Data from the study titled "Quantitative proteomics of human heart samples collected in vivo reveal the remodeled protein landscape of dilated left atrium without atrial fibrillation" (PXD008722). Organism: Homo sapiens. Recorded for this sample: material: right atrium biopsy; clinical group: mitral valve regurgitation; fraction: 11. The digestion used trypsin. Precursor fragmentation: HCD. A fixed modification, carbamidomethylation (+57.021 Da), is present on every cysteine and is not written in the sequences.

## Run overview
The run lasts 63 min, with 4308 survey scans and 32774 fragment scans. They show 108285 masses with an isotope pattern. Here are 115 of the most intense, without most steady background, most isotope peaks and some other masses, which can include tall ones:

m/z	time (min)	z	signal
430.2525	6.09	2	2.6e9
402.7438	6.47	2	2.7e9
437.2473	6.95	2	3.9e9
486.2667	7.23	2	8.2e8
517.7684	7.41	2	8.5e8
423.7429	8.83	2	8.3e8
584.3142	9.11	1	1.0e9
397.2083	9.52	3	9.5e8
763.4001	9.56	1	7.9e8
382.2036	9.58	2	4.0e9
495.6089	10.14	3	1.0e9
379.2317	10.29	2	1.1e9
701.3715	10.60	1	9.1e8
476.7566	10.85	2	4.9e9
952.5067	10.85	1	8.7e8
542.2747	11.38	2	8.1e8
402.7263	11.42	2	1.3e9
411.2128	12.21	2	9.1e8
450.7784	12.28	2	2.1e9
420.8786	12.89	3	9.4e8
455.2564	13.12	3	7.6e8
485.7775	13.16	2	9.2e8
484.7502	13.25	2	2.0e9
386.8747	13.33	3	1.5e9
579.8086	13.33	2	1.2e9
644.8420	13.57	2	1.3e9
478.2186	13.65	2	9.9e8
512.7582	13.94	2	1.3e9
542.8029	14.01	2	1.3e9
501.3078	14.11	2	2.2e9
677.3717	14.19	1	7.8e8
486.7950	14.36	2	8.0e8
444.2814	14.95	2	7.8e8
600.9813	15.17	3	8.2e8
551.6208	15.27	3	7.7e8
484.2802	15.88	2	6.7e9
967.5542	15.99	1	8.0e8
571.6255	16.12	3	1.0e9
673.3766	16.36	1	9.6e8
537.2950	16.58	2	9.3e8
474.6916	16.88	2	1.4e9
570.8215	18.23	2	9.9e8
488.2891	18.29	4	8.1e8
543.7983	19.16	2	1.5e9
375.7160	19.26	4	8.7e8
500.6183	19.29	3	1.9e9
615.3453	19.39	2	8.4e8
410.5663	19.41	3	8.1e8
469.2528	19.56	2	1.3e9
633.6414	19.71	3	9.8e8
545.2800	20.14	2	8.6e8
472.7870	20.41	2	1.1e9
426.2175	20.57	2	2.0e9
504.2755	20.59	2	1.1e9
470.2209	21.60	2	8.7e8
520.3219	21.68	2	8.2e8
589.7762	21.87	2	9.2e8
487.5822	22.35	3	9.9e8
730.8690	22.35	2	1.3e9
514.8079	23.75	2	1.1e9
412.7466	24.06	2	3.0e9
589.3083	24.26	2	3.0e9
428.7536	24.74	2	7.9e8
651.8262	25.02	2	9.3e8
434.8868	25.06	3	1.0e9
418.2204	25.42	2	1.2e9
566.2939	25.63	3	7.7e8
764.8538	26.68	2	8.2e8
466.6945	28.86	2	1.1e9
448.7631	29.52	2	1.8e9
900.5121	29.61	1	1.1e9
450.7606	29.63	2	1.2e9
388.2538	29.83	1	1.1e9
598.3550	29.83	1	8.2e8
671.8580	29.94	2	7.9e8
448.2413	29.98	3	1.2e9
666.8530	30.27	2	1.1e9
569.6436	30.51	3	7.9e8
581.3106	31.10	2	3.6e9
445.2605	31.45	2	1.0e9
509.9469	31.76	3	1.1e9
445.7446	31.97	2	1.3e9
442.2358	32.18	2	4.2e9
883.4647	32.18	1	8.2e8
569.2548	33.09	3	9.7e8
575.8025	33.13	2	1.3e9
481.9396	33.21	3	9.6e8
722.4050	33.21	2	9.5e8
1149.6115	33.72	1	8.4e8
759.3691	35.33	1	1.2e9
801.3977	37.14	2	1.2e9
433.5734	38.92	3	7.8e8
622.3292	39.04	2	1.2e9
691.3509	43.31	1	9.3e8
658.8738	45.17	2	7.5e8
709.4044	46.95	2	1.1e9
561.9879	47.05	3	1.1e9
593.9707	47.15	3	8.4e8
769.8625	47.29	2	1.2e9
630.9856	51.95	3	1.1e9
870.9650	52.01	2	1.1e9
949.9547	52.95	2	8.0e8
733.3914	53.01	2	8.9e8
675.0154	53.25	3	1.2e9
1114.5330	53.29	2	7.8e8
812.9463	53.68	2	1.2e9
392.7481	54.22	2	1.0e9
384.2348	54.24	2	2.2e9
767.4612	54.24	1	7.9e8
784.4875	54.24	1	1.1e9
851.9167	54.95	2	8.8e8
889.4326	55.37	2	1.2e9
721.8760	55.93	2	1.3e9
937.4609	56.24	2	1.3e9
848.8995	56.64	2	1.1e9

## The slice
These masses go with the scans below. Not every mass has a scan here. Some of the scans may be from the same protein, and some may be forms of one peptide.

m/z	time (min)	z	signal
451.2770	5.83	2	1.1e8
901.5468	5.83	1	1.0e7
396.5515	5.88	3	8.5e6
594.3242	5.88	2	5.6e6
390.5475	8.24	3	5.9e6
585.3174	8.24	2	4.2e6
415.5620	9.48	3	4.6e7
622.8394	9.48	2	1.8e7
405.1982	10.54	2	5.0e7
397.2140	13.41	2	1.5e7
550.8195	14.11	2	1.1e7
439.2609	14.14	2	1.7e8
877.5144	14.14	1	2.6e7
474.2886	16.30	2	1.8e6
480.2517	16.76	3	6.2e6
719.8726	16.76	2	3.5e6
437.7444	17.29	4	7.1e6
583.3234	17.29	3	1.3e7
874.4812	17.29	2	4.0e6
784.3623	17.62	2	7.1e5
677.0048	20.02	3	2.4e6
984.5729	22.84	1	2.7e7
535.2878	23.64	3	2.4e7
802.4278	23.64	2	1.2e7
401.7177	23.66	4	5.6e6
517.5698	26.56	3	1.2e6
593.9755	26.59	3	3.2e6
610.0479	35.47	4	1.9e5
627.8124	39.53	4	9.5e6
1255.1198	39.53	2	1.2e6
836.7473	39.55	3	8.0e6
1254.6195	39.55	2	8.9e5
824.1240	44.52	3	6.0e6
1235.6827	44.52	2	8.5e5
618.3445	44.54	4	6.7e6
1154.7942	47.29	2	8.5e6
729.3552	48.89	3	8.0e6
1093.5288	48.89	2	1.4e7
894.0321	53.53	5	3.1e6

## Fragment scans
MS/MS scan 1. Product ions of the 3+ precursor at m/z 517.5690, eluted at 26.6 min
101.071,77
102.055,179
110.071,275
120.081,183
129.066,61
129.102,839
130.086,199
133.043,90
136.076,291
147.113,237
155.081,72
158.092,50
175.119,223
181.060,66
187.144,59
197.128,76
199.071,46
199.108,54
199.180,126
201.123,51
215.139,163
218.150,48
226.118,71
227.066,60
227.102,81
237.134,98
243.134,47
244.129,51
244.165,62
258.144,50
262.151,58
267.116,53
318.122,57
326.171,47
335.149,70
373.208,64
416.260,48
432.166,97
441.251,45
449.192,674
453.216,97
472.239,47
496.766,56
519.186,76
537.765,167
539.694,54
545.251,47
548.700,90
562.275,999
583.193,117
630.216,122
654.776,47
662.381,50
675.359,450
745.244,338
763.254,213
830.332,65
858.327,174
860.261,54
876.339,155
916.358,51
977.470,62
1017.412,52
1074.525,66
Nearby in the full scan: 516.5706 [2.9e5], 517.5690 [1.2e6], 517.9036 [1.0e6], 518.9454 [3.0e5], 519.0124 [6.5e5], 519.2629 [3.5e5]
Putative peptide: EDCKDDILINCR [99%]
Source protein: DDB1- and CUL4-associated factor 6 (DCAF6, Q58WW2)
Matched peaks: 175.12: y1, 335.15: y2, 449.19: y3, 562.28: y4, 675.36: y5, 763.25: b6, 876.34: b7, 158.09: y1-NH3, 318.12: y2-NH3, 432.17: y3-NH3, 545.25: y4-NH3, 227.07: b2-H2O, 630.22: b5-H2O, 745.24: b6-H2O, 858.33: b7-H2O, 102.06: a1, 244.13: internal-KD, 472.24: internal-KDDI, 519.19: internal-DCKD, 133.04: Imm-C(cam)

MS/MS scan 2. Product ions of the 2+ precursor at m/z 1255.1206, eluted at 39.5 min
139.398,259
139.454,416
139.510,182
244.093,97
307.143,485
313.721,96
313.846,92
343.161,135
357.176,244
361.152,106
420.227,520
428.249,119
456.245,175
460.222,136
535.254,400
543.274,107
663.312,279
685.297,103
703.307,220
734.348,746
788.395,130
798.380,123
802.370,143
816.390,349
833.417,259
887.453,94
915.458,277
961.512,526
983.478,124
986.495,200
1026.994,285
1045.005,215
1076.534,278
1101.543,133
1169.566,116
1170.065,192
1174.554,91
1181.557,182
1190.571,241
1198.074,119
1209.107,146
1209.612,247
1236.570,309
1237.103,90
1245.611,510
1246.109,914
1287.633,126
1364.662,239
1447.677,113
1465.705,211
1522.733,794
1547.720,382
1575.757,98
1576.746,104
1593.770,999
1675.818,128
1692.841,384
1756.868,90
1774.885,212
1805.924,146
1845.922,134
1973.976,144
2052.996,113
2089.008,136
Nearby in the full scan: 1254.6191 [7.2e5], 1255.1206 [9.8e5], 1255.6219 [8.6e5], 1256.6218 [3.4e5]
Putative peptide: LGGEVSCLVAGTKCDKVAQDLCK selected as M+1 [99%]
Source protein: Electron transfer flavoprotein subunit alpha, mitochondrial (ETFA, P13804)
Matched peaks: 307.14: y2, 420.23: y3, 535.25: y4, 663.31: y5, 734.35: y6, 833.42: y7, 961.51: y8, 1076.53: y9, 1236.57: y10, 1364.66: y11, 1465.71: y12, 1522.73: y13, 1593.77: y14, 1692.84: y15, 1805.92: y16, 983.48: y17++, 2053.00: y18, 1026.99: y18++, 1169.57: y21++, 1198.07: y22++, 357.18: b4, 456.25: b5, 543.27: b6, 703.31: b7, 816.39: b8, 915.46: b9, 986.50: b10, 1547.72: b15, 1675.82: b16, 1774.89: b17, 1845.92: b18, 1973.98: b19, 2089.01: b20, 1045.01: b20++, 1101.54: b21++, 1181.56: b22++, 1575.76: y14-H2O, 1576.75: y14-NH3, 685.30: b7-H2O, 798.38: b8-H2O, 1756.87: b17-H2O, 428.25: a5, 788.40: a8, 1245.61: prec-H2O++, 1246.11: prec-NH3++, 244.09: internal-QD, 343.16: internal-GGEV, 361.15: internal-SCL, 460.22: internal-VSCL, 1170.07: y21++ iso1

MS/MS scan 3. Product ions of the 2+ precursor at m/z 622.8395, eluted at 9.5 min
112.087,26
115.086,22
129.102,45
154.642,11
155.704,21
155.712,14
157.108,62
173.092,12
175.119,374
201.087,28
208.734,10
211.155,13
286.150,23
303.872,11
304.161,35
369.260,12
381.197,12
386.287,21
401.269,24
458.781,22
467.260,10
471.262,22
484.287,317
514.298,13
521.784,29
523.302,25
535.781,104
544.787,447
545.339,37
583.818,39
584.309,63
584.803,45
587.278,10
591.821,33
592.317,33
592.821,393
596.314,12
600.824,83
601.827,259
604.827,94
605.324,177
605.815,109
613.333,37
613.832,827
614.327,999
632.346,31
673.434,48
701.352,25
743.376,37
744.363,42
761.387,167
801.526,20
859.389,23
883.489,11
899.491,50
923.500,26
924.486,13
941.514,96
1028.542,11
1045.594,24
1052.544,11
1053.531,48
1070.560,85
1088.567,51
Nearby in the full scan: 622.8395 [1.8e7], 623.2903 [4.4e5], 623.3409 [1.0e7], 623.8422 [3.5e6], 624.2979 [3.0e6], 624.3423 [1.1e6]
Putative peptide: RVLDETARER [99%]
Source protein: Lamin-B2 (LMNB2, Q03252)
Matched peaks: 175.12: y1, 304.16: y2, 632.35: y5, 761.39: y6, 381.20: y6++, 1088.57: y9, 544.79: y9++, 369.26: b3, 484.29: b4, 613.33: b5, 941.51: b8, 471.26: b8++, 1070.56: b9, 535.78: b9++, 157.11: y1-H2O, 286.15: y2-H2O, 743.38: y6-H2O, 744.36: y6-NH3, 859.39: y7-NH3, 467.26: b4-NH3, 923.50: b8-H2O, 924.49: b8-NH3, 1052.54: b9-H2O, 1053.53: b9-NH3, 613.83: prec-H2O++, 614.33: prec-NH3++, 173.09: internal-TA, 112.09: Imm-R-NH3

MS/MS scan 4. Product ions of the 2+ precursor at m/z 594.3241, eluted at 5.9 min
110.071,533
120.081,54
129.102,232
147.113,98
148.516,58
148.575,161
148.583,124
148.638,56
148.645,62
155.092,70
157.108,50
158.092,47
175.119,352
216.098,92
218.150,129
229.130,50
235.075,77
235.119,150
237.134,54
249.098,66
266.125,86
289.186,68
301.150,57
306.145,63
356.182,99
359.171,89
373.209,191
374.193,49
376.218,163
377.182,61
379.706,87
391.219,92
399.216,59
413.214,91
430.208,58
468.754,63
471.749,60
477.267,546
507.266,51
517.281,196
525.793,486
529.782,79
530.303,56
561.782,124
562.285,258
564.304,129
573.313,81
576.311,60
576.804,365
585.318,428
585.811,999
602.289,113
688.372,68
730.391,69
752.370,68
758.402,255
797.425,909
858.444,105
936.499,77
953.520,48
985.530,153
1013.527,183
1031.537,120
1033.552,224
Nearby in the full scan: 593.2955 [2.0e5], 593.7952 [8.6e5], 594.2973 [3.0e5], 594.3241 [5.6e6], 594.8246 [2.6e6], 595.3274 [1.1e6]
Putative peptide: HPRPAAQPSAR [99%]
Source protein: Mitochondrial carrier homolog 1 (MTCH1, Q9NZJ7)
Matched peaks: 175.12: y1, 797.43: y8, 399.22: y8++, 953.52: y9, 477.27: y9++, 525.79: y10++, 235.12: b2, 391.22: b3, 758.40: b7, 379.71: b7++, 471.75: b9++, 1013.53: b10, 507.27: b10++, 157.11: y1-H2O, 158.09: y1-NH3, 229.13: y2-NH3, 413.21: y4-NH3, 936.50: y9-NH3, 468.75: y9-NH3++, 1033.55: y10-NH3, 517.28: y10-NH3++, 373.21: b3-H2O, 374.19: b3-NH3, 985.53: a10, 585.32: prec-H2O++, 585.81: prec-NH3++, 110.07: Imm-H

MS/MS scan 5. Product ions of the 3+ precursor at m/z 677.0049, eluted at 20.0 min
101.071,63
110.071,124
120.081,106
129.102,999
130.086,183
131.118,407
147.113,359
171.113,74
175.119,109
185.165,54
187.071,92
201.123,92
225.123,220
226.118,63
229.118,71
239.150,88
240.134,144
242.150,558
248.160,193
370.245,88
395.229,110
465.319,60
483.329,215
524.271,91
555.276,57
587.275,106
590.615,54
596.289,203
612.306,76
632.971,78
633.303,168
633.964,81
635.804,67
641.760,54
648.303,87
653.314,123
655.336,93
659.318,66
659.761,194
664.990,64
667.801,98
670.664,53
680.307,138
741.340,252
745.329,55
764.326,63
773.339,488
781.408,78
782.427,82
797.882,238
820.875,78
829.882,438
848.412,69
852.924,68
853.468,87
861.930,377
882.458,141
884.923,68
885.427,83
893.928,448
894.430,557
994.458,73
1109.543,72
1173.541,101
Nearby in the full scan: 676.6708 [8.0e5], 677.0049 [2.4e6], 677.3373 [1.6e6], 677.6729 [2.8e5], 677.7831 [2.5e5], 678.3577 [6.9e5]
Putative peptide: LQKLGEGEGSM(ox)TKEEFTK selected as M+1 [99%]
Source protein: Sorting nexin-6 (SNX6, Q9UNH7)
Matched peaks: 147.11: y1, 248.16: y2, 395.23: y3, 524.27: y4, 653.31: y5, 781.41: y6, 882.46: y7, 1173.54: y10, 587.28: y10++, 680.31: y12++, 773.34: y14++, 829.88: y15++, 893.93: y16++, 596.29: y16+++, 242.15: b2, 370.25: b3, 483.33: b4, 129.10: y1-H2O, 130.09: y1-NH3, 1109.54: y10-CH4SO, 555.28: y10-CH4SO++, 741.34: y14-CH4SO++, 797.88: y15-CH4SO++, 820.88: y15-H2O++, 861.93: y16-CH4SO++, 884.92: y16-H2O++, 225.12: b2-NH3, 465.32: b4-H2O, 655.34: prec-CH4SO+++, 670.66: prec-H2O+++, 171.11: internal-LG, 187.07: internal-GE, 101.07: Imm-Q, 120.08: Imm-F, 885.43: y16-H2O++ iso1, 894.43: y16++ iso1

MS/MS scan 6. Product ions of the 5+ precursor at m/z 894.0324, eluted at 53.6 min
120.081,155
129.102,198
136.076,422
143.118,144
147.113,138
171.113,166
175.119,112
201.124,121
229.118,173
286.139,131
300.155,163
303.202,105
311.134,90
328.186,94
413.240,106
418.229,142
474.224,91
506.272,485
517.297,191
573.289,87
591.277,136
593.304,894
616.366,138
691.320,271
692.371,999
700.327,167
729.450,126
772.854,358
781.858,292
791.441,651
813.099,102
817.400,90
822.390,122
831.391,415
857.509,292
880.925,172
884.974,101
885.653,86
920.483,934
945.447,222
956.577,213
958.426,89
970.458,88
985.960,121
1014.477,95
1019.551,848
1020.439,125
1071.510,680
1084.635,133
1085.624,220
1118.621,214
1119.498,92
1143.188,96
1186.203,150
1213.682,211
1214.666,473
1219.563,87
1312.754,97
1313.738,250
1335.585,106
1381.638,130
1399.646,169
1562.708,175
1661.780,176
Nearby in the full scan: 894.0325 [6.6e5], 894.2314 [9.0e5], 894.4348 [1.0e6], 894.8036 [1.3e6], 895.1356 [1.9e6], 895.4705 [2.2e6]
Putative peptide: not identified

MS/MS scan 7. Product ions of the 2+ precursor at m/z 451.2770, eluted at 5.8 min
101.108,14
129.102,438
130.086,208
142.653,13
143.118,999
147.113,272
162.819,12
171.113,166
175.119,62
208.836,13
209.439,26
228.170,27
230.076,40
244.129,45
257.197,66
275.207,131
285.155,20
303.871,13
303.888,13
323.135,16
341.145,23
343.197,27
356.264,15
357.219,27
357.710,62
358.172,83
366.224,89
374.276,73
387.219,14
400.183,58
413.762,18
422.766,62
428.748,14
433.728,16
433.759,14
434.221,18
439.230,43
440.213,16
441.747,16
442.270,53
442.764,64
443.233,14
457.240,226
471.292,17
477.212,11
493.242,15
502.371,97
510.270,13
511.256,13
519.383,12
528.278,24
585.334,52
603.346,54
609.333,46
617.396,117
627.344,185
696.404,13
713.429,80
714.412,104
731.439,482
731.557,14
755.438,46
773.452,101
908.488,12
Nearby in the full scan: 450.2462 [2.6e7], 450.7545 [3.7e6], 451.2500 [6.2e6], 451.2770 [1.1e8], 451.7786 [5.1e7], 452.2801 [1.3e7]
Putative peptide: GLNDKVKK [99%]
Source protein: Trifunctional enzyme subunit alpha, mitochondrial (HADHA, P40939)
Matched peaks: 147.11: y1, 275.21: y2, 374.28: y3, 502.37: y4, 617.40: y5, 731.44: y6, 366.22: y6++, 422.77: y7++, 171.11: b2, 285.16: b3, 400.18: b4, 528.28: b5, 627.34: b6, 755.44: b7, 129.10: y1-H2O, 130.09: y1-NH3, 257.20: y2-H2O, 356.26: y3-H2O, 713.43: y6-H2O, 714.41: y6-NH3, 357.22: y6-H2O++, 357.71: y6-NH3++, 413.76: y7-H2O++, 510.27: b5-H2O, 511.26: b5-NH3, 609.33: b6-H2O, 143.12: a2, 442.27: prec-H2O++, 442.76: prec-NH3++, 228.17: internal-KV, 230.08: internal-ND, 244.13: internal-DK, 343.20: internal-DKV, 358.17: internal-NDK, 457.24: internal-NDKV, 471.29: internal-DKVK, 101.11: Imm-K

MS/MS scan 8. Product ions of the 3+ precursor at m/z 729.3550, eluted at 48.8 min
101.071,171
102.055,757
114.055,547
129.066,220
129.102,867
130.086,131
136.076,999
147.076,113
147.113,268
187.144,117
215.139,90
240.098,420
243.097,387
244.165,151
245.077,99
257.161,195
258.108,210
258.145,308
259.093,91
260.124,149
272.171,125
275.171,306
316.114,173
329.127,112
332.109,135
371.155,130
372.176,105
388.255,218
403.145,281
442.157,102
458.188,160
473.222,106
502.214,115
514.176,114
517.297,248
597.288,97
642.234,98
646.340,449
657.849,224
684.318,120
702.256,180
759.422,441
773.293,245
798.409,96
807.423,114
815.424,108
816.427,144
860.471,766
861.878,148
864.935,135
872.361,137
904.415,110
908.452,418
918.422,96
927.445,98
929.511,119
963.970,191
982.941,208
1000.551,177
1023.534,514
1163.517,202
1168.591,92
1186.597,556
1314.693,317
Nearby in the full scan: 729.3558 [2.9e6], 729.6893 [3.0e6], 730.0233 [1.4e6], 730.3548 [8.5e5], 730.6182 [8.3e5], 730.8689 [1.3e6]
Putative peptide: (ac)-AEQSDEAVKYYTLEEIQK [99%]
Source protein: Cytochrome b5 (CYB5A, P00167)
Matched peaks: 147.11: y1, 275.17: y2, 388.26: y3, 517.30: y4, 646.34: y5, 759.42: y6, 860.47: y7, 1023.53: y8, 1186.60: y9, 1314.69: y10, 657.85: y10++, 807.42: y13++, 864.94: y14++, 908.45: y15++, 114.06: b1, 243.10: b2, 371.16: b3, 458.19: b4, 702.26: b6, 773.29: b7, 872.36: b8, 1163.52: b10, 129.10: y1-H2O, 130.09: y1-NH3, 257.16: y2-H2O, 258.15: y2-NH3, 1168.59: y9-H2O, 963.97: y16-NH3++, 187.14: internal-TL-CO, 215.14: internal-TL, 240.10: internal-EQ-H2O, 245.08: internal-DE, 258.11: internal-EQ, 259.09: internal-EE, 316.11: internal-DEA, 332.11: internal-SDE, 372.18: internal-LEE, 403.15: internal-SDEA, 473.22: internal-TLEE, 101.07: Imm-Q, 102.06: Imm-E, 136.08: Imm-Y

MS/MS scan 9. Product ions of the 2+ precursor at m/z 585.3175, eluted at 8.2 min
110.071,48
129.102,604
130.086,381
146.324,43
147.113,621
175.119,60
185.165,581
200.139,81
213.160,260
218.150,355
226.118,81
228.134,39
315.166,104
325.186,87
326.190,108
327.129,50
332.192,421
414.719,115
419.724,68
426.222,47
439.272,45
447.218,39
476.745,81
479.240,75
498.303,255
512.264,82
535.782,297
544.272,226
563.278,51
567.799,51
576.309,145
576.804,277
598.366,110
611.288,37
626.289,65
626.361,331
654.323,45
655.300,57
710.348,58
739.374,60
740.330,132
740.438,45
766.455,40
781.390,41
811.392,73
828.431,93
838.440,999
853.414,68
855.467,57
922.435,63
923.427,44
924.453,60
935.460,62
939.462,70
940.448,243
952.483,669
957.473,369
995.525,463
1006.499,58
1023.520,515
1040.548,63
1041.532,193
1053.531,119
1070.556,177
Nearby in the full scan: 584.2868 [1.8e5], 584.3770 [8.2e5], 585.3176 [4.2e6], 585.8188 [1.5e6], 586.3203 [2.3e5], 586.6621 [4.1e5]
Putative peptide: VLERQPDNAK [99%]
Source protein: Tetratricopeptide repeat protein 9C (TTC9C, Q8N5M4)
Matched peaks: 147.11: y1, 218.15: y2, 332.19: y3, 447.22: y4, 544.27: y5, 828.43: y7, 414.72: y7++, 957.47: y8, 479.24: y8++, 1070.56: y9, 535.78: y9++, 213.16: b2, 498.30: b4, 626.36: b5, 838.44: b7, 419.72: b7++, 952.48: b8, 476.75: b8++, 1023.52: b9, 512.26: b9++, 129.10: y1-H2O, 130.09: y1-NH3, 200.14: y2-H2O, 315.17: y3-NH3, 654.32: y6-H2O, 655.30: y6-NH3, 939.46: y8-H2O, 940.45: y8-NH3, 1053.53: y9-NH3, 935.46: b8-NH3, 1006.50: b9-NH3, 185.17: a2, 598.37: a5, 995.53: a9, 576.31: prec-H2O++, 576.80: prec-NH3++, 226.12: internal-QP, 327.13: internal-PDN

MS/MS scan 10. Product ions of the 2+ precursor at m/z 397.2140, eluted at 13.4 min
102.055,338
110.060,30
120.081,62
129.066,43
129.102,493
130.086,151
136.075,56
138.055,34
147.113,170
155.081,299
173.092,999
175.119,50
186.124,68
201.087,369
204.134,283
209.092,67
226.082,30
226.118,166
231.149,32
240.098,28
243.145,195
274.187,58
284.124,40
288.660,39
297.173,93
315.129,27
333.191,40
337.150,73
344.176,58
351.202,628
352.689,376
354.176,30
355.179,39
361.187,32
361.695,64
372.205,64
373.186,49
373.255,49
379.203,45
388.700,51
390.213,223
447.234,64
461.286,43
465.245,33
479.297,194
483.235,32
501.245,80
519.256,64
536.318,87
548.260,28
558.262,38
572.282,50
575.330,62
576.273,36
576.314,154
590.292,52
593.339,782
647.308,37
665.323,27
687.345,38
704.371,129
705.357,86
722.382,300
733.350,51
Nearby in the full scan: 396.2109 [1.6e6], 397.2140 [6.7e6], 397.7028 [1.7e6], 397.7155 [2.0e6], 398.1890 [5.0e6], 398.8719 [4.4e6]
Putative peptide: AENKFGK [99%]
Source protein: Hydroxyacyl-coenzyme A dehydrogenase, mitochondrial (HADH, Q16836)
Matched peaks: 147.11: y1, 204.13: y2, 351.20: y3, 479.30: y4, 593.34: y5, 297.17: y5++, 722.38: y6, 361.70: y6++, 201.09: b2, 315.13: b3, 590.29: b5, 647.31: b6, 129.10: y1-H2O, 130.09: y1-NH3, 186.12: y2-H2O, 333.19: y3-H2O, 461.29: y4-H2O, 576.31: y5-NH3, 288.66: y5-NH3++, 704.37: y6-H2O, 705.36: y6-NH3, 352.69: y6-H2O++, 572.28: b5-H2O, 173.09: a2, 388.70: prec-NH3++, 243.15: internal-NK, 390.21: internal-NKF, 447.23: internal-NKFG, 519.26: internal-ENKF, 102.06: Imm-E, 120.08: Imm-F

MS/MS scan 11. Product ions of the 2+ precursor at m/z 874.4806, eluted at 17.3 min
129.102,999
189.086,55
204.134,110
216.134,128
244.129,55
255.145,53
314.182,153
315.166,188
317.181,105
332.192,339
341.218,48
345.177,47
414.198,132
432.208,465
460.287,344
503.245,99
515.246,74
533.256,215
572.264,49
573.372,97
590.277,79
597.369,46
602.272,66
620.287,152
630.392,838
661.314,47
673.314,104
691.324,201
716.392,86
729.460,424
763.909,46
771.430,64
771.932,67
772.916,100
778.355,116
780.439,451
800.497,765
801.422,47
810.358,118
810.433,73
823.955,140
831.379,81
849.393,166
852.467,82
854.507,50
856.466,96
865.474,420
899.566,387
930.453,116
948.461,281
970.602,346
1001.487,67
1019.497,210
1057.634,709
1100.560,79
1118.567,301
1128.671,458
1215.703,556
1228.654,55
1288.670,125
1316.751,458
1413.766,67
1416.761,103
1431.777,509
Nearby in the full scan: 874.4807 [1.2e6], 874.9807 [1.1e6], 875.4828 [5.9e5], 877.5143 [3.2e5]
Putative peptide: TSKDTSASAVAVGLKQGK [99%]
Source protein: Trifunctional enzyme subunit alpha, mitochondrial (HADHA, P40939)
Matched peaks: 204.13: y2, 332.19: y3, 460.29: y4, 573.37: y5, 630.39: y6, 729.46: y7, 800.50: y8, 899.57: y9, 970.60: y10, 1057.63: y11, 1128.67: y12, 1215.70: y13, 1316.75: y14, 1431.78: y15, 716.39: y15++, 780.44: y16++, 823.96: y17++, 189.09: b2, 317.18: b3, 432.21: b4, 533.26: b5, 620.29: b6, 691.32: b7, 778.36: b8, 849.39: b9, 948.46: b10, 1019.50: b11, 1118.57: b12, 1288.67: b14, 1416.76: b15, 772.92: b16++, 801.42: b17++, 129.10: y1-H2O, 314.18: y3-H2O, 315.17: y3-NH3, 1413.77: y15-H2O, 771.43: y16-H2O++, 771.93: y16-NH3++, 414.20: b4-H2O, 515.25: b5-H2O, 602.27: b6-H2O, 673.31: b7-H2O, 831.38: b9-H2O, 930.45: b10-H2O, 1001.49: b11-H2O, 1100.56: b12-H2O, 763.91: b16-H2O++, 865.47: prec-H2O++, 216.13: internal-SK, 244.13: internal-KD, 341.22: internal-AVAV, 345.18: internal-KDT

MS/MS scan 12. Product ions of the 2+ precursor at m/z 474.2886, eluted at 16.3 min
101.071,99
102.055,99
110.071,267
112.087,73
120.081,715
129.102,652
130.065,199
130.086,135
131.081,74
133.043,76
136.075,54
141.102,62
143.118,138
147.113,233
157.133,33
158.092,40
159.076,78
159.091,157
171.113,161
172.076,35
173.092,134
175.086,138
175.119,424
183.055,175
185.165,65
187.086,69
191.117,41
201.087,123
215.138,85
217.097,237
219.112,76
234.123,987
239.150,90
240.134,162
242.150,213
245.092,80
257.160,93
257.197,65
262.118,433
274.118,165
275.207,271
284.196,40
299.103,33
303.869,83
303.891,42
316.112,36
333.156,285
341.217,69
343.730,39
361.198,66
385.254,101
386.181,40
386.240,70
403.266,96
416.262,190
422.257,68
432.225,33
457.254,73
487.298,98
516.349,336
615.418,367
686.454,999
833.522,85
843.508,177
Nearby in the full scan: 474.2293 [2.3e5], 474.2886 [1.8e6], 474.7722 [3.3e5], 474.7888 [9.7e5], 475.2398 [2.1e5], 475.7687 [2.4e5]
Putative peptide: NFAVLQKK [99%]
Source protein: Clustered mitochondria protein homolog (CLUH, O75153)
Matched peaks: 147.11: y1, 275.21: y2, 403.27: y3, 516.35: y4, 615.42: y5, 686.45: y6, 343.73: y6++, 833.52: y7, 262.12: b2, 333.16: b3, 432.23: b4, 129.10: y1-H2O, 130.09: y1-NH3, 257.20: y2-H2O, 385.25: y3-H2O, 386.24: y3-NH3, 245.09: b2-NH3, 234.12: a2, 143.12: internal-AV-CO, 171.11: internal-AV, 191.12: internal-FA-CO, 219.11: internal-FA, 242.15: internal-LQ, 257.16: internal-QK, 284.20: internal-AVL, 341.22: internal-VLQ, 101.07: Imm-Q, 120.08: Imm-F

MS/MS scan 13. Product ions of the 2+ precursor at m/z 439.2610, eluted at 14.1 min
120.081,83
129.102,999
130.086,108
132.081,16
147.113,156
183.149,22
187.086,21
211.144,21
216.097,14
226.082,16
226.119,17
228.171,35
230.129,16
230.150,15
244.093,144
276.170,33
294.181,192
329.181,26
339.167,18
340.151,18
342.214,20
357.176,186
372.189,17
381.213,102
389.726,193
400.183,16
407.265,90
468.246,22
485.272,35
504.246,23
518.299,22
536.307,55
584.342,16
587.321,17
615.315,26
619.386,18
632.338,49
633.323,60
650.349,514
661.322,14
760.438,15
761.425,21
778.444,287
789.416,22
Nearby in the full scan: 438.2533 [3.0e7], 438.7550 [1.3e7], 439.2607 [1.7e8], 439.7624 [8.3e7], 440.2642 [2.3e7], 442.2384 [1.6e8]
Putative peptide: VKNELFK [99%]
Source protein: Hydroxyacyl-coenzyme A dehydrogenase, mitochondrial (HADH, Q16836)
Matched peaks: 147.11: y1, 294.18: y2, 407.27: y3, 536.31: y4, 650.35: y5, 778.44: y6, 389.73: y6++, 228.17: b2, 342.21: b3, 584.34: b5, 129.10: y1-H2O, 130.09: y1-NH3, 276.17: y2-H2O, 518.30: y4-H2O, 632.34: y5-H2O, 633.32: y5-NH3, 760.44: y6-H2O, 761.43: y6-NH3, 381.21: y6-NH3++, 211.14: b2-NH3, 216.10: internal-NE-CO, 226.08: internal-NE-H2O, 244.09: internal-NE, 339.17: internal-NEL-H2O, 357.18: internal-NEL, 372.19: internal-KNE, 485.27: internal-KNEL, 504.25: internal-NELF, 120.08: Imm-F

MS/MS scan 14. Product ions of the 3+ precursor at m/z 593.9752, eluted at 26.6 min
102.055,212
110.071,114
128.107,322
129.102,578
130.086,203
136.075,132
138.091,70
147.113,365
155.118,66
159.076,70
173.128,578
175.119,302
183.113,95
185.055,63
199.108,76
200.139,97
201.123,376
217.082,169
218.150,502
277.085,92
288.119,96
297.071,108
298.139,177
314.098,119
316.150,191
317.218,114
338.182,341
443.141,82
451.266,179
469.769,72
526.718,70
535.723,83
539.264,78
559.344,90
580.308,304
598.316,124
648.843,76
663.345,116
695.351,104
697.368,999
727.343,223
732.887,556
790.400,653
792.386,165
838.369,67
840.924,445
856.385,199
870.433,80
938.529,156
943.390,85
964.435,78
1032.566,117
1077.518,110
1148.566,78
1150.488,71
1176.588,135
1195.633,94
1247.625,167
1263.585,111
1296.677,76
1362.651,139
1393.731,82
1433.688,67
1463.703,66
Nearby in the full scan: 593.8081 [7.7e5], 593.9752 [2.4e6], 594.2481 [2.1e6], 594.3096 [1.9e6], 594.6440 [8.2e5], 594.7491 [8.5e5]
Putative peptide: VTDAPTYTTRDELVAK [99%]
Source protein: CDKN2A-interacting protein (CDKN2AIP, Q9NXV6)
Matched peaks: 147.11: y1, 218.15: y2, 317.22: y3, 559.34: y5, 1032.57: y9, 1195.63: y10, 598.32: y10++, 1296.68: y11, 648.84: y11++, 1393.73: y12, 697.37: y12++, 732.89: y13++, 790.40: y14++, 840.92: y15++, 201.12: b2, 316.15: b3, 1463.70: b13, 129.10: y1-H2O, 130.09: y1-NH3, 200.14: y2-H2O, 183.11: b2-H2O, 298.14: b3-H2O, 173.13: a2, 199.11: internal-PT, 217.08: internal-TD, 288.12: internal-TDA, 102.06: Imm-E, 136.08: Imm-Y

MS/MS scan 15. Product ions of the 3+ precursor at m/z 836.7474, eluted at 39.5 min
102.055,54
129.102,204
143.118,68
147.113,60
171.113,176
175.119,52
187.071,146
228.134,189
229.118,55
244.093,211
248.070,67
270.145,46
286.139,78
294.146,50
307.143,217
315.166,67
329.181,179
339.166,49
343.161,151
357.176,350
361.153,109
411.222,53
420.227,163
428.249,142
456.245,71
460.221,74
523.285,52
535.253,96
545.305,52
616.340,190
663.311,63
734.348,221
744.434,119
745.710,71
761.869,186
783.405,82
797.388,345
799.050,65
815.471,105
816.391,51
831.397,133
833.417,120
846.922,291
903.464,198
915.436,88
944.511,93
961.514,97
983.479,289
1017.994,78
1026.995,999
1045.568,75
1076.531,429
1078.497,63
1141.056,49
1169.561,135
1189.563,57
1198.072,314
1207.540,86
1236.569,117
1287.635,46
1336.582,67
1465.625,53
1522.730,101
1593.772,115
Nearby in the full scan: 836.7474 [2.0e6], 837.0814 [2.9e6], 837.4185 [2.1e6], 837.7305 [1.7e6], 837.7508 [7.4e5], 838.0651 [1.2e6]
Putative peptide: LGGEVSCLVAGTKCDKVAQDLCK [99%]
Source protein: Electron transfer flavoprotein subunit alpha, mitochondrial (ETFA, P13804)
Matched peaks: 147.11: y1, 307.14: y2, 420.23: y3, 535.25: y4, 663.31: y5, 734.35: y6, 833.42: y7, 961.51: y8, 1076.53: y9, 1236.57: y10, 1522.73: y13, 761.87: y13++, 1593.77: y14, 797.39: y14++, 846.92: y15++, 903.46: y16++, 983.48: y17++, 1027.00: y18++, 1141.06: y20++, 1169.56: y21++, 1198.07: y22++, 799.05: y22+++, 171.11: b2, 228.13: b3, 357.18: b4, 456.25: b5, 816.39: b8, 129.10: y1-H2O, 1017.99: y18-H2O++, 1189.56: y22-NH3++, 339.17: b4-H2O, 143.12: a2, 329.18: a4, 428.25: a5, 187.07: internal-GE, 229.12: internal-EV, 244.09: internal-QD, 248.07: internal-SC, 286.14: internal-GEV, 343.16: internal-GGEV, 361.15: internal-SCL, 460.22: internal-VSCL, 102.06: Imm-E

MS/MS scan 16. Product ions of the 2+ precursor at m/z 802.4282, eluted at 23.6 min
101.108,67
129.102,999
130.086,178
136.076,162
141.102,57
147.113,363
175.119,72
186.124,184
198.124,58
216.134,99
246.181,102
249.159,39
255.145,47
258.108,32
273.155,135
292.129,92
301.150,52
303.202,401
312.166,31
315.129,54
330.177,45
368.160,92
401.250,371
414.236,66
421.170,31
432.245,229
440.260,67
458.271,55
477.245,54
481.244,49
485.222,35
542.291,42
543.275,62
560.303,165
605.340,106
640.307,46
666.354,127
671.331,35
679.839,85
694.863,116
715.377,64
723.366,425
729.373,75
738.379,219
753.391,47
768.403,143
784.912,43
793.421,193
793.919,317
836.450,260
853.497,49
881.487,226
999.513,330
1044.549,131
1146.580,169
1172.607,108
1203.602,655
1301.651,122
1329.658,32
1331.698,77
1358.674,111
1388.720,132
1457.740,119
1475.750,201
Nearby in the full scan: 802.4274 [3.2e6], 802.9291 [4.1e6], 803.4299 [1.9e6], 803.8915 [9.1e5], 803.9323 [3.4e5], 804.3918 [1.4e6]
Putative peptide: KSGKGFYIYQEGVK [99%]
Source protein: Trifunctional enzyme subunit alpha, mitochondrial (HADHA, P40939)
Matched peaks: 147.11: y1, 246.18: y2, 303.20: y3, 432.25: y4, 560.30: y5, 723.37: y6, 836.45: y7, 999.51: y8, 1146.58: y9, 1203.60: y10, 1331.70: y11, 666.35: y11++, 1388.72: y12, 694.86: y12++, 1475.75: y13, 738.38: y13++, 216.13: b2, 273.16: b3, 401.25: b4, 458.27: b5, 605.34: b6, 768.40: b7, 881.49: b8, 1044.55: b9, 1172.61: b10, 1301.65: b11, 1358.67: b12, 679.84: b12++, 1457.74: b13, 729.37: b13++, 129.10: y1-H2O, 130.09: y1-NH3, 414.24: y4-H2O, 542.29: y5-H2O, 543.28: y5-NH3, 198.12: b2-H2O, 255.15: b3-H2O, 440.26: b5-H2O, 671.33: b12-NH3++, 101.11: a1, 853.50: a8, 793.42: prec-H2O++, 793.92: prec-NH3++, 186.12: internal-GK, 258.11: internal-QE, 292.13: internal-YQ, 315.13: internal-QEG, 330.18: internal-SGKG, 368.16: internal-GFY, 421.17: internal-YQE, 481.24: internal-GFYI, 136.08: Imm-Y

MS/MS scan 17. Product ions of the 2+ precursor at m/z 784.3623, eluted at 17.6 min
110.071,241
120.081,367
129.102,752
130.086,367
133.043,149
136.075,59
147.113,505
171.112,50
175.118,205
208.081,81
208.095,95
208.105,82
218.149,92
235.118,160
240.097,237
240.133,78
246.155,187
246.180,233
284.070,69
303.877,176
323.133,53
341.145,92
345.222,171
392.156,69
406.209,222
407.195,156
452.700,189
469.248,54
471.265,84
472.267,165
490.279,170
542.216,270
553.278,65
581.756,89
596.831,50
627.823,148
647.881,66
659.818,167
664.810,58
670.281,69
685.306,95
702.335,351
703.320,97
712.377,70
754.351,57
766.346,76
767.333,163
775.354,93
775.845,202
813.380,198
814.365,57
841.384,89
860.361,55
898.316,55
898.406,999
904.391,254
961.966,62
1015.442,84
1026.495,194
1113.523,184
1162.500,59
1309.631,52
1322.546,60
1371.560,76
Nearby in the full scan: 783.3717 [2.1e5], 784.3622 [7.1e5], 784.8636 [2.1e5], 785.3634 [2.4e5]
Putative peptide: (pyro)-QQTNSKGSSNFCVK [99%]
Source protein: S-adenosylhomocysteine hydrolase-like protein 1 (AHCYL1, O43865)
Matched peaks: 147.11: y1, 246.18: y2, 406.21: y3, 553.28: y4, 754.35: y6, 841.38: y7, 898.41: y8, 1026.50: y9, 1113.52: y10, 664.81: y12++, 240.10: b2, 341.15: b3, 542.22: b5, 814.37: b8, 1015.44: b10, 1162.50: b11, 581.76: b11++, 1322.55: b12, 129.10: y1-H2O, 130.09: y1-NH3, 323.13: b3-H2O, 775.35: prec-H2O++, 775.85: prec-NH3++, 120.08: Imm-F, 133.04: Imm-C(cam)

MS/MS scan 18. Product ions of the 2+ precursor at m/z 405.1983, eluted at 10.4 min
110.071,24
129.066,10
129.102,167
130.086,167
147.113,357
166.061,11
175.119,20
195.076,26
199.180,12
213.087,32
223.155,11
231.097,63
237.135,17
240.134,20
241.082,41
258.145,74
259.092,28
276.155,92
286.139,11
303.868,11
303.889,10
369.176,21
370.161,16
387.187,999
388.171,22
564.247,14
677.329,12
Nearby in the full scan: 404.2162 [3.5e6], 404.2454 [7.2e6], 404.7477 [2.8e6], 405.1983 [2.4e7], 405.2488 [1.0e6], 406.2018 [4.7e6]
Putative peptide: not identified

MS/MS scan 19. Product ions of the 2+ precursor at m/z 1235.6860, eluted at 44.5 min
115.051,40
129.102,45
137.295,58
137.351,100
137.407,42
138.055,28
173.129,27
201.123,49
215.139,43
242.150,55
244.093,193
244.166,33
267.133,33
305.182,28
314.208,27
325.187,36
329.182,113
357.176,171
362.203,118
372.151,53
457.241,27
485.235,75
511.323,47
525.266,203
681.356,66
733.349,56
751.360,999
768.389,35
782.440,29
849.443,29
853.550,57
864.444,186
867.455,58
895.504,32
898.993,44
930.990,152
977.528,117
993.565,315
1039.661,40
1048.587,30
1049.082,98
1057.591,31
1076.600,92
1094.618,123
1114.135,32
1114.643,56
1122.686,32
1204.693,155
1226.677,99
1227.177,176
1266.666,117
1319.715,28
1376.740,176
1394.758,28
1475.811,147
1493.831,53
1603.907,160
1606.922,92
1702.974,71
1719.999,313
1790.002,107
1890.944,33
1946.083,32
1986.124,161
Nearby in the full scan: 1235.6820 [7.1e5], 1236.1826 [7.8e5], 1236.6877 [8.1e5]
Putative peptide: GGEIQPVSVKVGDKVLLPEYGGTK [99%]
Source protein: 10 kDa heat shock protein, mitochondrial (HSPE1, P61604)
Matched peaks: 305.18: y3, 362.20: y4, 525.27: y5, 751.36: y7, 864.44: y8, 977.53: y9, 1076.60: y10, 1204.69: y11, 1319.72: y12, 1376.74: y13, 1475.81: y14, 1603.91: y15, 1702.97: y16, 1790.00: y17, 895.50: y17++, 1986.12: y19, 993.57: y19++, 1057.59: y20++, 1114.14: y21++, 115.05: b2, 244.09: b3, 357.18: b4, 485.24: b5, 681.36: b7, 768.39: b8, 867.46: b9, 1094.62: b11, 1266.67: b13, 1394.76: b14, 1493.83: b15, 1606.92: b16, 1720.00: b17, 1946.08: b19, 129.10: y1-H2O, 733.35: y7-H2O, 1048.59: y20-H2O++, 1049.08: y20-NH3++, 849.44: b9-H2O, 329.18: a4, 457.24: a5, 1226.68: prec-H2O++, 1227.18: prec-NH3++, 242.15: internal-IQ, 325.19: internal-QPV, 511.32: internal-PVSVK, 1114.64: y21++ iso1

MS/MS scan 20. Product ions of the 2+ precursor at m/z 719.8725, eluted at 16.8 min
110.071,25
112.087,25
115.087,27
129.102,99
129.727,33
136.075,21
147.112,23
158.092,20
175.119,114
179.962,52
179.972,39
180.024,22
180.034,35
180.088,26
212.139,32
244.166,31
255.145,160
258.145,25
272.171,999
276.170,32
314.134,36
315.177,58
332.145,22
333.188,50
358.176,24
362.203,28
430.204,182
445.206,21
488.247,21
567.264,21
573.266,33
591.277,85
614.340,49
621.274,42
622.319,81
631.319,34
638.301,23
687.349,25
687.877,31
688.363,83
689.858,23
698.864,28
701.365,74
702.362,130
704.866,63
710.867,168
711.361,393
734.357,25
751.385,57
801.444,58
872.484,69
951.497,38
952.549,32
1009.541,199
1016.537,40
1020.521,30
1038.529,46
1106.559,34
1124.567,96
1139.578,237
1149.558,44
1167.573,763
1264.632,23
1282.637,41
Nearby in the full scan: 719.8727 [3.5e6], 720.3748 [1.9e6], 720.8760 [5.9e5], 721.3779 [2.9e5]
Putative peptide: SARDHAISLSEPR [99%]
Source protein: Protein PRRC2C (PRRC2C, Q9Y520)
Matched peaks: 175.12: y1, 272.17: y2, 488.25: y4, 688.36: y6, 801.44: y7, 872.48: y8, 1009.54: y9, 1124.57: y10, 315.18: b3, 430.20: b4, 567.26: b5, 638.30: b6, 751.39: b7, 951.50: b9, 1038.53: b10, 1167.57: b11, 1264.63: b12, 158.09: y1-NH3, 255.15: y2-NH3, 1106.56: y10-H2O, 621.27: b6-NH3, 734.36: b7-NH3, 1020.52: b10-H2O, 1149.56: b11-H2O, 1139.58: a11, 710.87: prec-H2O++, 711.36: prec-NH3++, 314.13: internal-SEP, 110.07: Imm-H, 112.09: Imm-R-NH3

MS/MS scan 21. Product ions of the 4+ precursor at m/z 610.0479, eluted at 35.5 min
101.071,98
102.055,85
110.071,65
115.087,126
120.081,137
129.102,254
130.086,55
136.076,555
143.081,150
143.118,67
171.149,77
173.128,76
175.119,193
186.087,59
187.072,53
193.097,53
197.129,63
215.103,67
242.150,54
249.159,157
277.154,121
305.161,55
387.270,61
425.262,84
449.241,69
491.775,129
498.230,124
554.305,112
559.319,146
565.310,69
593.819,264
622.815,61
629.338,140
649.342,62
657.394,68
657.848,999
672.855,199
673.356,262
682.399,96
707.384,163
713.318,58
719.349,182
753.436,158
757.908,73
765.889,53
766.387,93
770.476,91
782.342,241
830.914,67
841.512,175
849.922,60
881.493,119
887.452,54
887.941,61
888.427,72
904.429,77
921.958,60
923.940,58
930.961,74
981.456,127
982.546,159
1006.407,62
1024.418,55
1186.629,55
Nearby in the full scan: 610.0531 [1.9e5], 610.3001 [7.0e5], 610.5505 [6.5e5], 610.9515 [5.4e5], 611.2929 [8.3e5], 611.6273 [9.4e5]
Putative peptide: AAVN(deam)GYSGSDTVGAGFTQAKEHIR [95%]
Source protein: Heat shock 70 kDa protein 12A (HSPA12A, O43301)
Matched peaks: 175.12: y1, 425.26: y3, 554.31: y4, 682.40: y5, 753.44: y6, 881.49: y7, 982.55: y8, 491.78: y8++, 565.31: y9++, 1186.63: y10, 593.82: y10++, 629.34: y11++, 657.85: y12++, 707.38: y13++, 757.91: y14++, 887.45: y17++, 930.96: y18++, 143.08: b2, 242.15: b3, 1024.42: b11, 649.34: y12-NH3++, 921.96: y18-H2O++, 1006.41: b11-H2O, 115.09: a2, 186.09: internal-GAG, 215.10: internal-VN(deam), 101.07: Imm-Q, 102.06: Imm-E, 110.07: Imm-H, 120.08: Imm-F, 136.08: Imm-Y

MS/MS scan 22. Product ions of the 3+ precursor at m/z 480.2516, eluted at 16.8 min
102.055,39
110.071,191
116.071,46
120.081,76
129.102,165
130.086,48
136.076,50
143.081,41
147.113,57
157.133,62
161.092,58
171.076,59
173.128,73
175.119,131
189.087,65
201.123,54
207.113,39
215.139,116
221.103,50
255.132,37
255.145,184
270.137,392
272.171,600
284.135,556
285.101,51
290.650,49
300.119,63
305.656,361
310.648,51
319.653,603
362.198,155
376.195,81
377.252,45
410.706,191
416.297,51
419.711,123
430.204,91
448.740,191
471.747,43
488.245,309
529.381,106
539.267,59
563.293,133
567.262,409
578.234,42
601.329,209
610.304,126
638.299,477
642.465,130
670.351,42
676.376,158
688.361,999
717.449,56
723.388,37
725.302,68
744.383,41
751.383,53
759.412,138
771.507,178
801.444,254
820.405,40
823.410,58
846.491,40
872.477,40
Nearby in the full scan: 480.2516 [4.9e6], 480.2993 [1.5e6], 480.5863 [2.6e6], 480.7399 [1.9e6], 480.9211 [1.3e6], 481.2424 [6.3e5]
The same neutral mass as scan 20, at another charge and at about the same time. Recurring here: that scan's b6, b7, y1, y2, y4, y6, y7 and y8.
Putative peptide: SARDHAISLSEPR [99%]
Source protein: Protein PRRC2C (PRRC2C, Q9Y520)
Matched peaks: 175.12: y1, 272.17: y2, 488.25: y4, 601.33: y5, 688.36: y6, 801.44: y7, 872.48: y8, 430.20: b4, 567.26: b5, 284.14: b5++, 638.30: b6, 319.65: b6++, 751.38: b7, 376.20: b7++, 419.71: b8++, 255.15: y2-NH3, 670.35: y6-H2O, 310.65: b6-H2O++, 820.41: b8-H2O, 410.71: b8-H2O++, 539.27: a5, 610.30: a6, 723.39: a7, 173.13: internal-IS-CO, 201.12: internal-IS, 102.06: Imm-E, 110.07: Imm-H

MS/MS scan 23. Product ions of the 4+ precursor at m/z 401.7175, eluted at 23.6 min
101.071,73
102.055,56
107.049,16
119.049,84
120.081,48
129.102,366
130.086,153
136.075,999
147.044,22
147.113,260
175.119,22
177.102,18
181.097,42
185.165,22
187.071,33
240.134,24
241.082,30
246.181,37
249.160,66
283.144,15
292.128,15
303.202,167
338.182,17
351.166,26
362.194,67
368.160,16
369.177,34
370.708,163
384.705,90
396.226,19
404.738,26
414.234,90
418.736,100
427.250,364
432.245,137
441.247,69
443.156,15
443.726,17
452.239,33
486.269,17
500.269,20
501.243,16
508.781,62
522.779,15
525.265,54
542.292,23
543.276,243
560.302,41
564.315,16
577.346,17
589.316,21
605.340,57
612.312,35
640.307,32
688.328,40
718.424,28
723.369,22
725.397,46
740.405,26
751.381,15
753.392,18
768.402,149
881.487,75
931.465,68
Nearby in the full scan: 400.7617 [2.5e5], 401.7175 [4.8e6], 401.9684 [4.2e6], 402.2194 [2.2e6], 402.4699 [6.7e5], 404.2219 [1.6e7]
The same neutral mass as scan 16, at another charge and at about the same time. Shared peaks include that scan's b7, b8, y1, y2, y3, y4, y5 and y6.
Putative peptide: KSGKGFYIYQEGVK [99%]
Source protein: Trifunctional enzyme subunit alpha, mitochondrial (HADHA, P40939)
Matched peaks: 147.11: y1, 246.18: y2, 303.20: y3, 432.25: y4, 560.30: y5, 723.37: y6, 605.34: b6, 768.40: b7, 384.71: b7++, 881.49: b8, 441.25: b8++, 522.78: b9++, 129.10: y1-H2O, 130.09: y1-NH3, 414.23: y4-H2O, 542.29: y5-H2O, 543.28: y5-NH3, 751.38: b7-NH3, 577.35: a6, 740.41: a7, 187.07: internal-EG, 292.13: internal-YQ, 368.16: internal-GFY, 101.07: Imm-Q, 102.06: Imm-E, 120.08: Imm-F, 136.08: Imm-Y

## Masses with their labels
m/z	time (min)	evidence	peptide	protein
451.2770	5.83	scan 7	GLNDKVKK	HADHA
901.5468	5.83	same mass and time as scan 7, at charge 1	GLNDKVKK	HADHA
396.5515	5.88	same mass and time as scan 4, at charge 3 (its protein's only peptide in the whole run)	HPRPAAQPSAR	MTCH1 (rests on one peptide)
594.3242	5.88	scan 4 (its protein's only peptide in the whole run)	HPRPAAQPSAR	MTCH1 (rests on one peptide)
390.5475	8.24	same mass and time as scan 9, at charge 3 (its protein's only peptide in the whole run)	VLERQPDNAK	TTC9C (rests on one peptide)
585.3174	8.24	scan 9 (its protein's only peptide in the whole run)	VLERQPDNAK	TTC9C (rests on one peptide)
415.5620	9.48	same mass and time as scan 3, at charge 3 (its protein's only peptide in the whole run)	RVLDETARER	LMNB2 (rests on one peptide)
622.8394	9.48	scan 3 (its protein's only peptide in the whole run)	RVLDETARER	LMNB2 (rests on one peptide)
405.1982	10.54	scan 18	unassigned	-
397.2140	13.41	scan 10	AENKFGK	HADH
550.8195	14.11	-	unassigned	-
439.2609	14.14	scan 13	VKNELFK	HADH
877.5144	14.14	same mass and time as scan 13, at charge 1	VKNELFK	HADH
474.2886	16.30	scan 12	NFAVLQKK	CLUH
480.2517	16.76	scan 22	SARDHAISLSEPR	PRRC2C
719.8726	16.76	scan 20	SARDHAISLSEPR	PRRC2C
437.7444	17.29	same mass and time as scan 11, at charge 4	TSKDTSASAVAVGLKQGK	HADHA
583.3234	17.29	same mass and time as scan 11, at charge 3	TSKDTSASAVAVGLKQGK	HADHA
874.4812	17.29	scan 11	TSKDTSASAVAVGLKQGK	HADHA
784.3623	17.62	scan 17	(pyro)-QQTNSKGSSNFCVK	AHCYL1
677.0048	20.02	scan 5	LQKLGEGEGSM(ox)TKEEFTK selected as M+1	SNX6
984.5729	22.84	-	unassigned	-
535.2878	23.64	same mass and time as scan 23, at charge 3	KSGKGFYIYQEGVK	HADHA
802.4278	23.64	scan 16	KSGKGFYIYQEGVK	HADHA
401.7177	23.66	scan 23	KSGKGFYIYQEGVK	HADHA
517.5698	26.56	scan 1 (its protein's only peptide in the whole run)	EDCKDDILINCR	DCAF6 (rests on one peptide)
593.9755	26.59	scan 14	VTDAPTYTTRDELVAK	CDKN2AIP
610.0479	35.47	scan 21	AAVN(deam)GYSGSDTVGAGFTQAKEHIR	HSPA12A
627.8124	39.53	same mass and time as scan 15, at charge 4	LGGEVSCLVAGTKCDKVAQDLCK	ETFA
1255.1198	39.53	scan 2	LGGEVSCLVAGTKCDKVAQDLCK selected as M+1	ETFA
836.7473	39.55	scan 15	LGGEVSCLVAGTKCDKVAQDLCK	ETFA
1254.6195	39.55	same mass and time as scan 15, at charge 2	LGGEVSCLVAGTKCDKVAQDLCK	ETFA
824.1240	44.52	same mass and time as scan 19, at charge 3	GGEIQPVSVKVGDKVLLPEYGGTK	HSPE1
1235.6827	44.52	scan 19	GGEIQPVSVKVGDKVLLPEYGGTK	HSPE1
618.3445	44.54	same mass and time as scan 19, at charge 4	GGEIQPVSVKVGDKVLLPEYGGTK	HSPE1
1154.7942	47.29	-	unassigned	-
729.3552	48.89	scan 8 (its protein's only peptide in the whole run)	(ac)-AEQSDEAVKYYTLEEIQK	CYB5A (rests on one peptide)
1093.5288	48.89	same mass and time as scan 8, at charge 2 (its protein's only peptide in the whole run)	(ac)-AEQSDEAVKYYTLEEIQK	CYB5A (rests on one peptide)
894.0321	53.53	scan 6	unassigned	-

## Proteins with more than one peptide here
- Scans 7, 11, 16 and 23: 3 peptides of Trifunctional enzyme subunit alpha, mitochondrial (HADHA, P40939). These scans cover residues 407-414, 517-534 and 631-644 of its 763 residues.
- Scans 10 and 13: 2 peptides of Hydroxyacyl-coenzyme A dehydrogenase, mitochondrial (HADH, Q16836). These scans cover residues 126-132 and 298-304 of its 314 residues.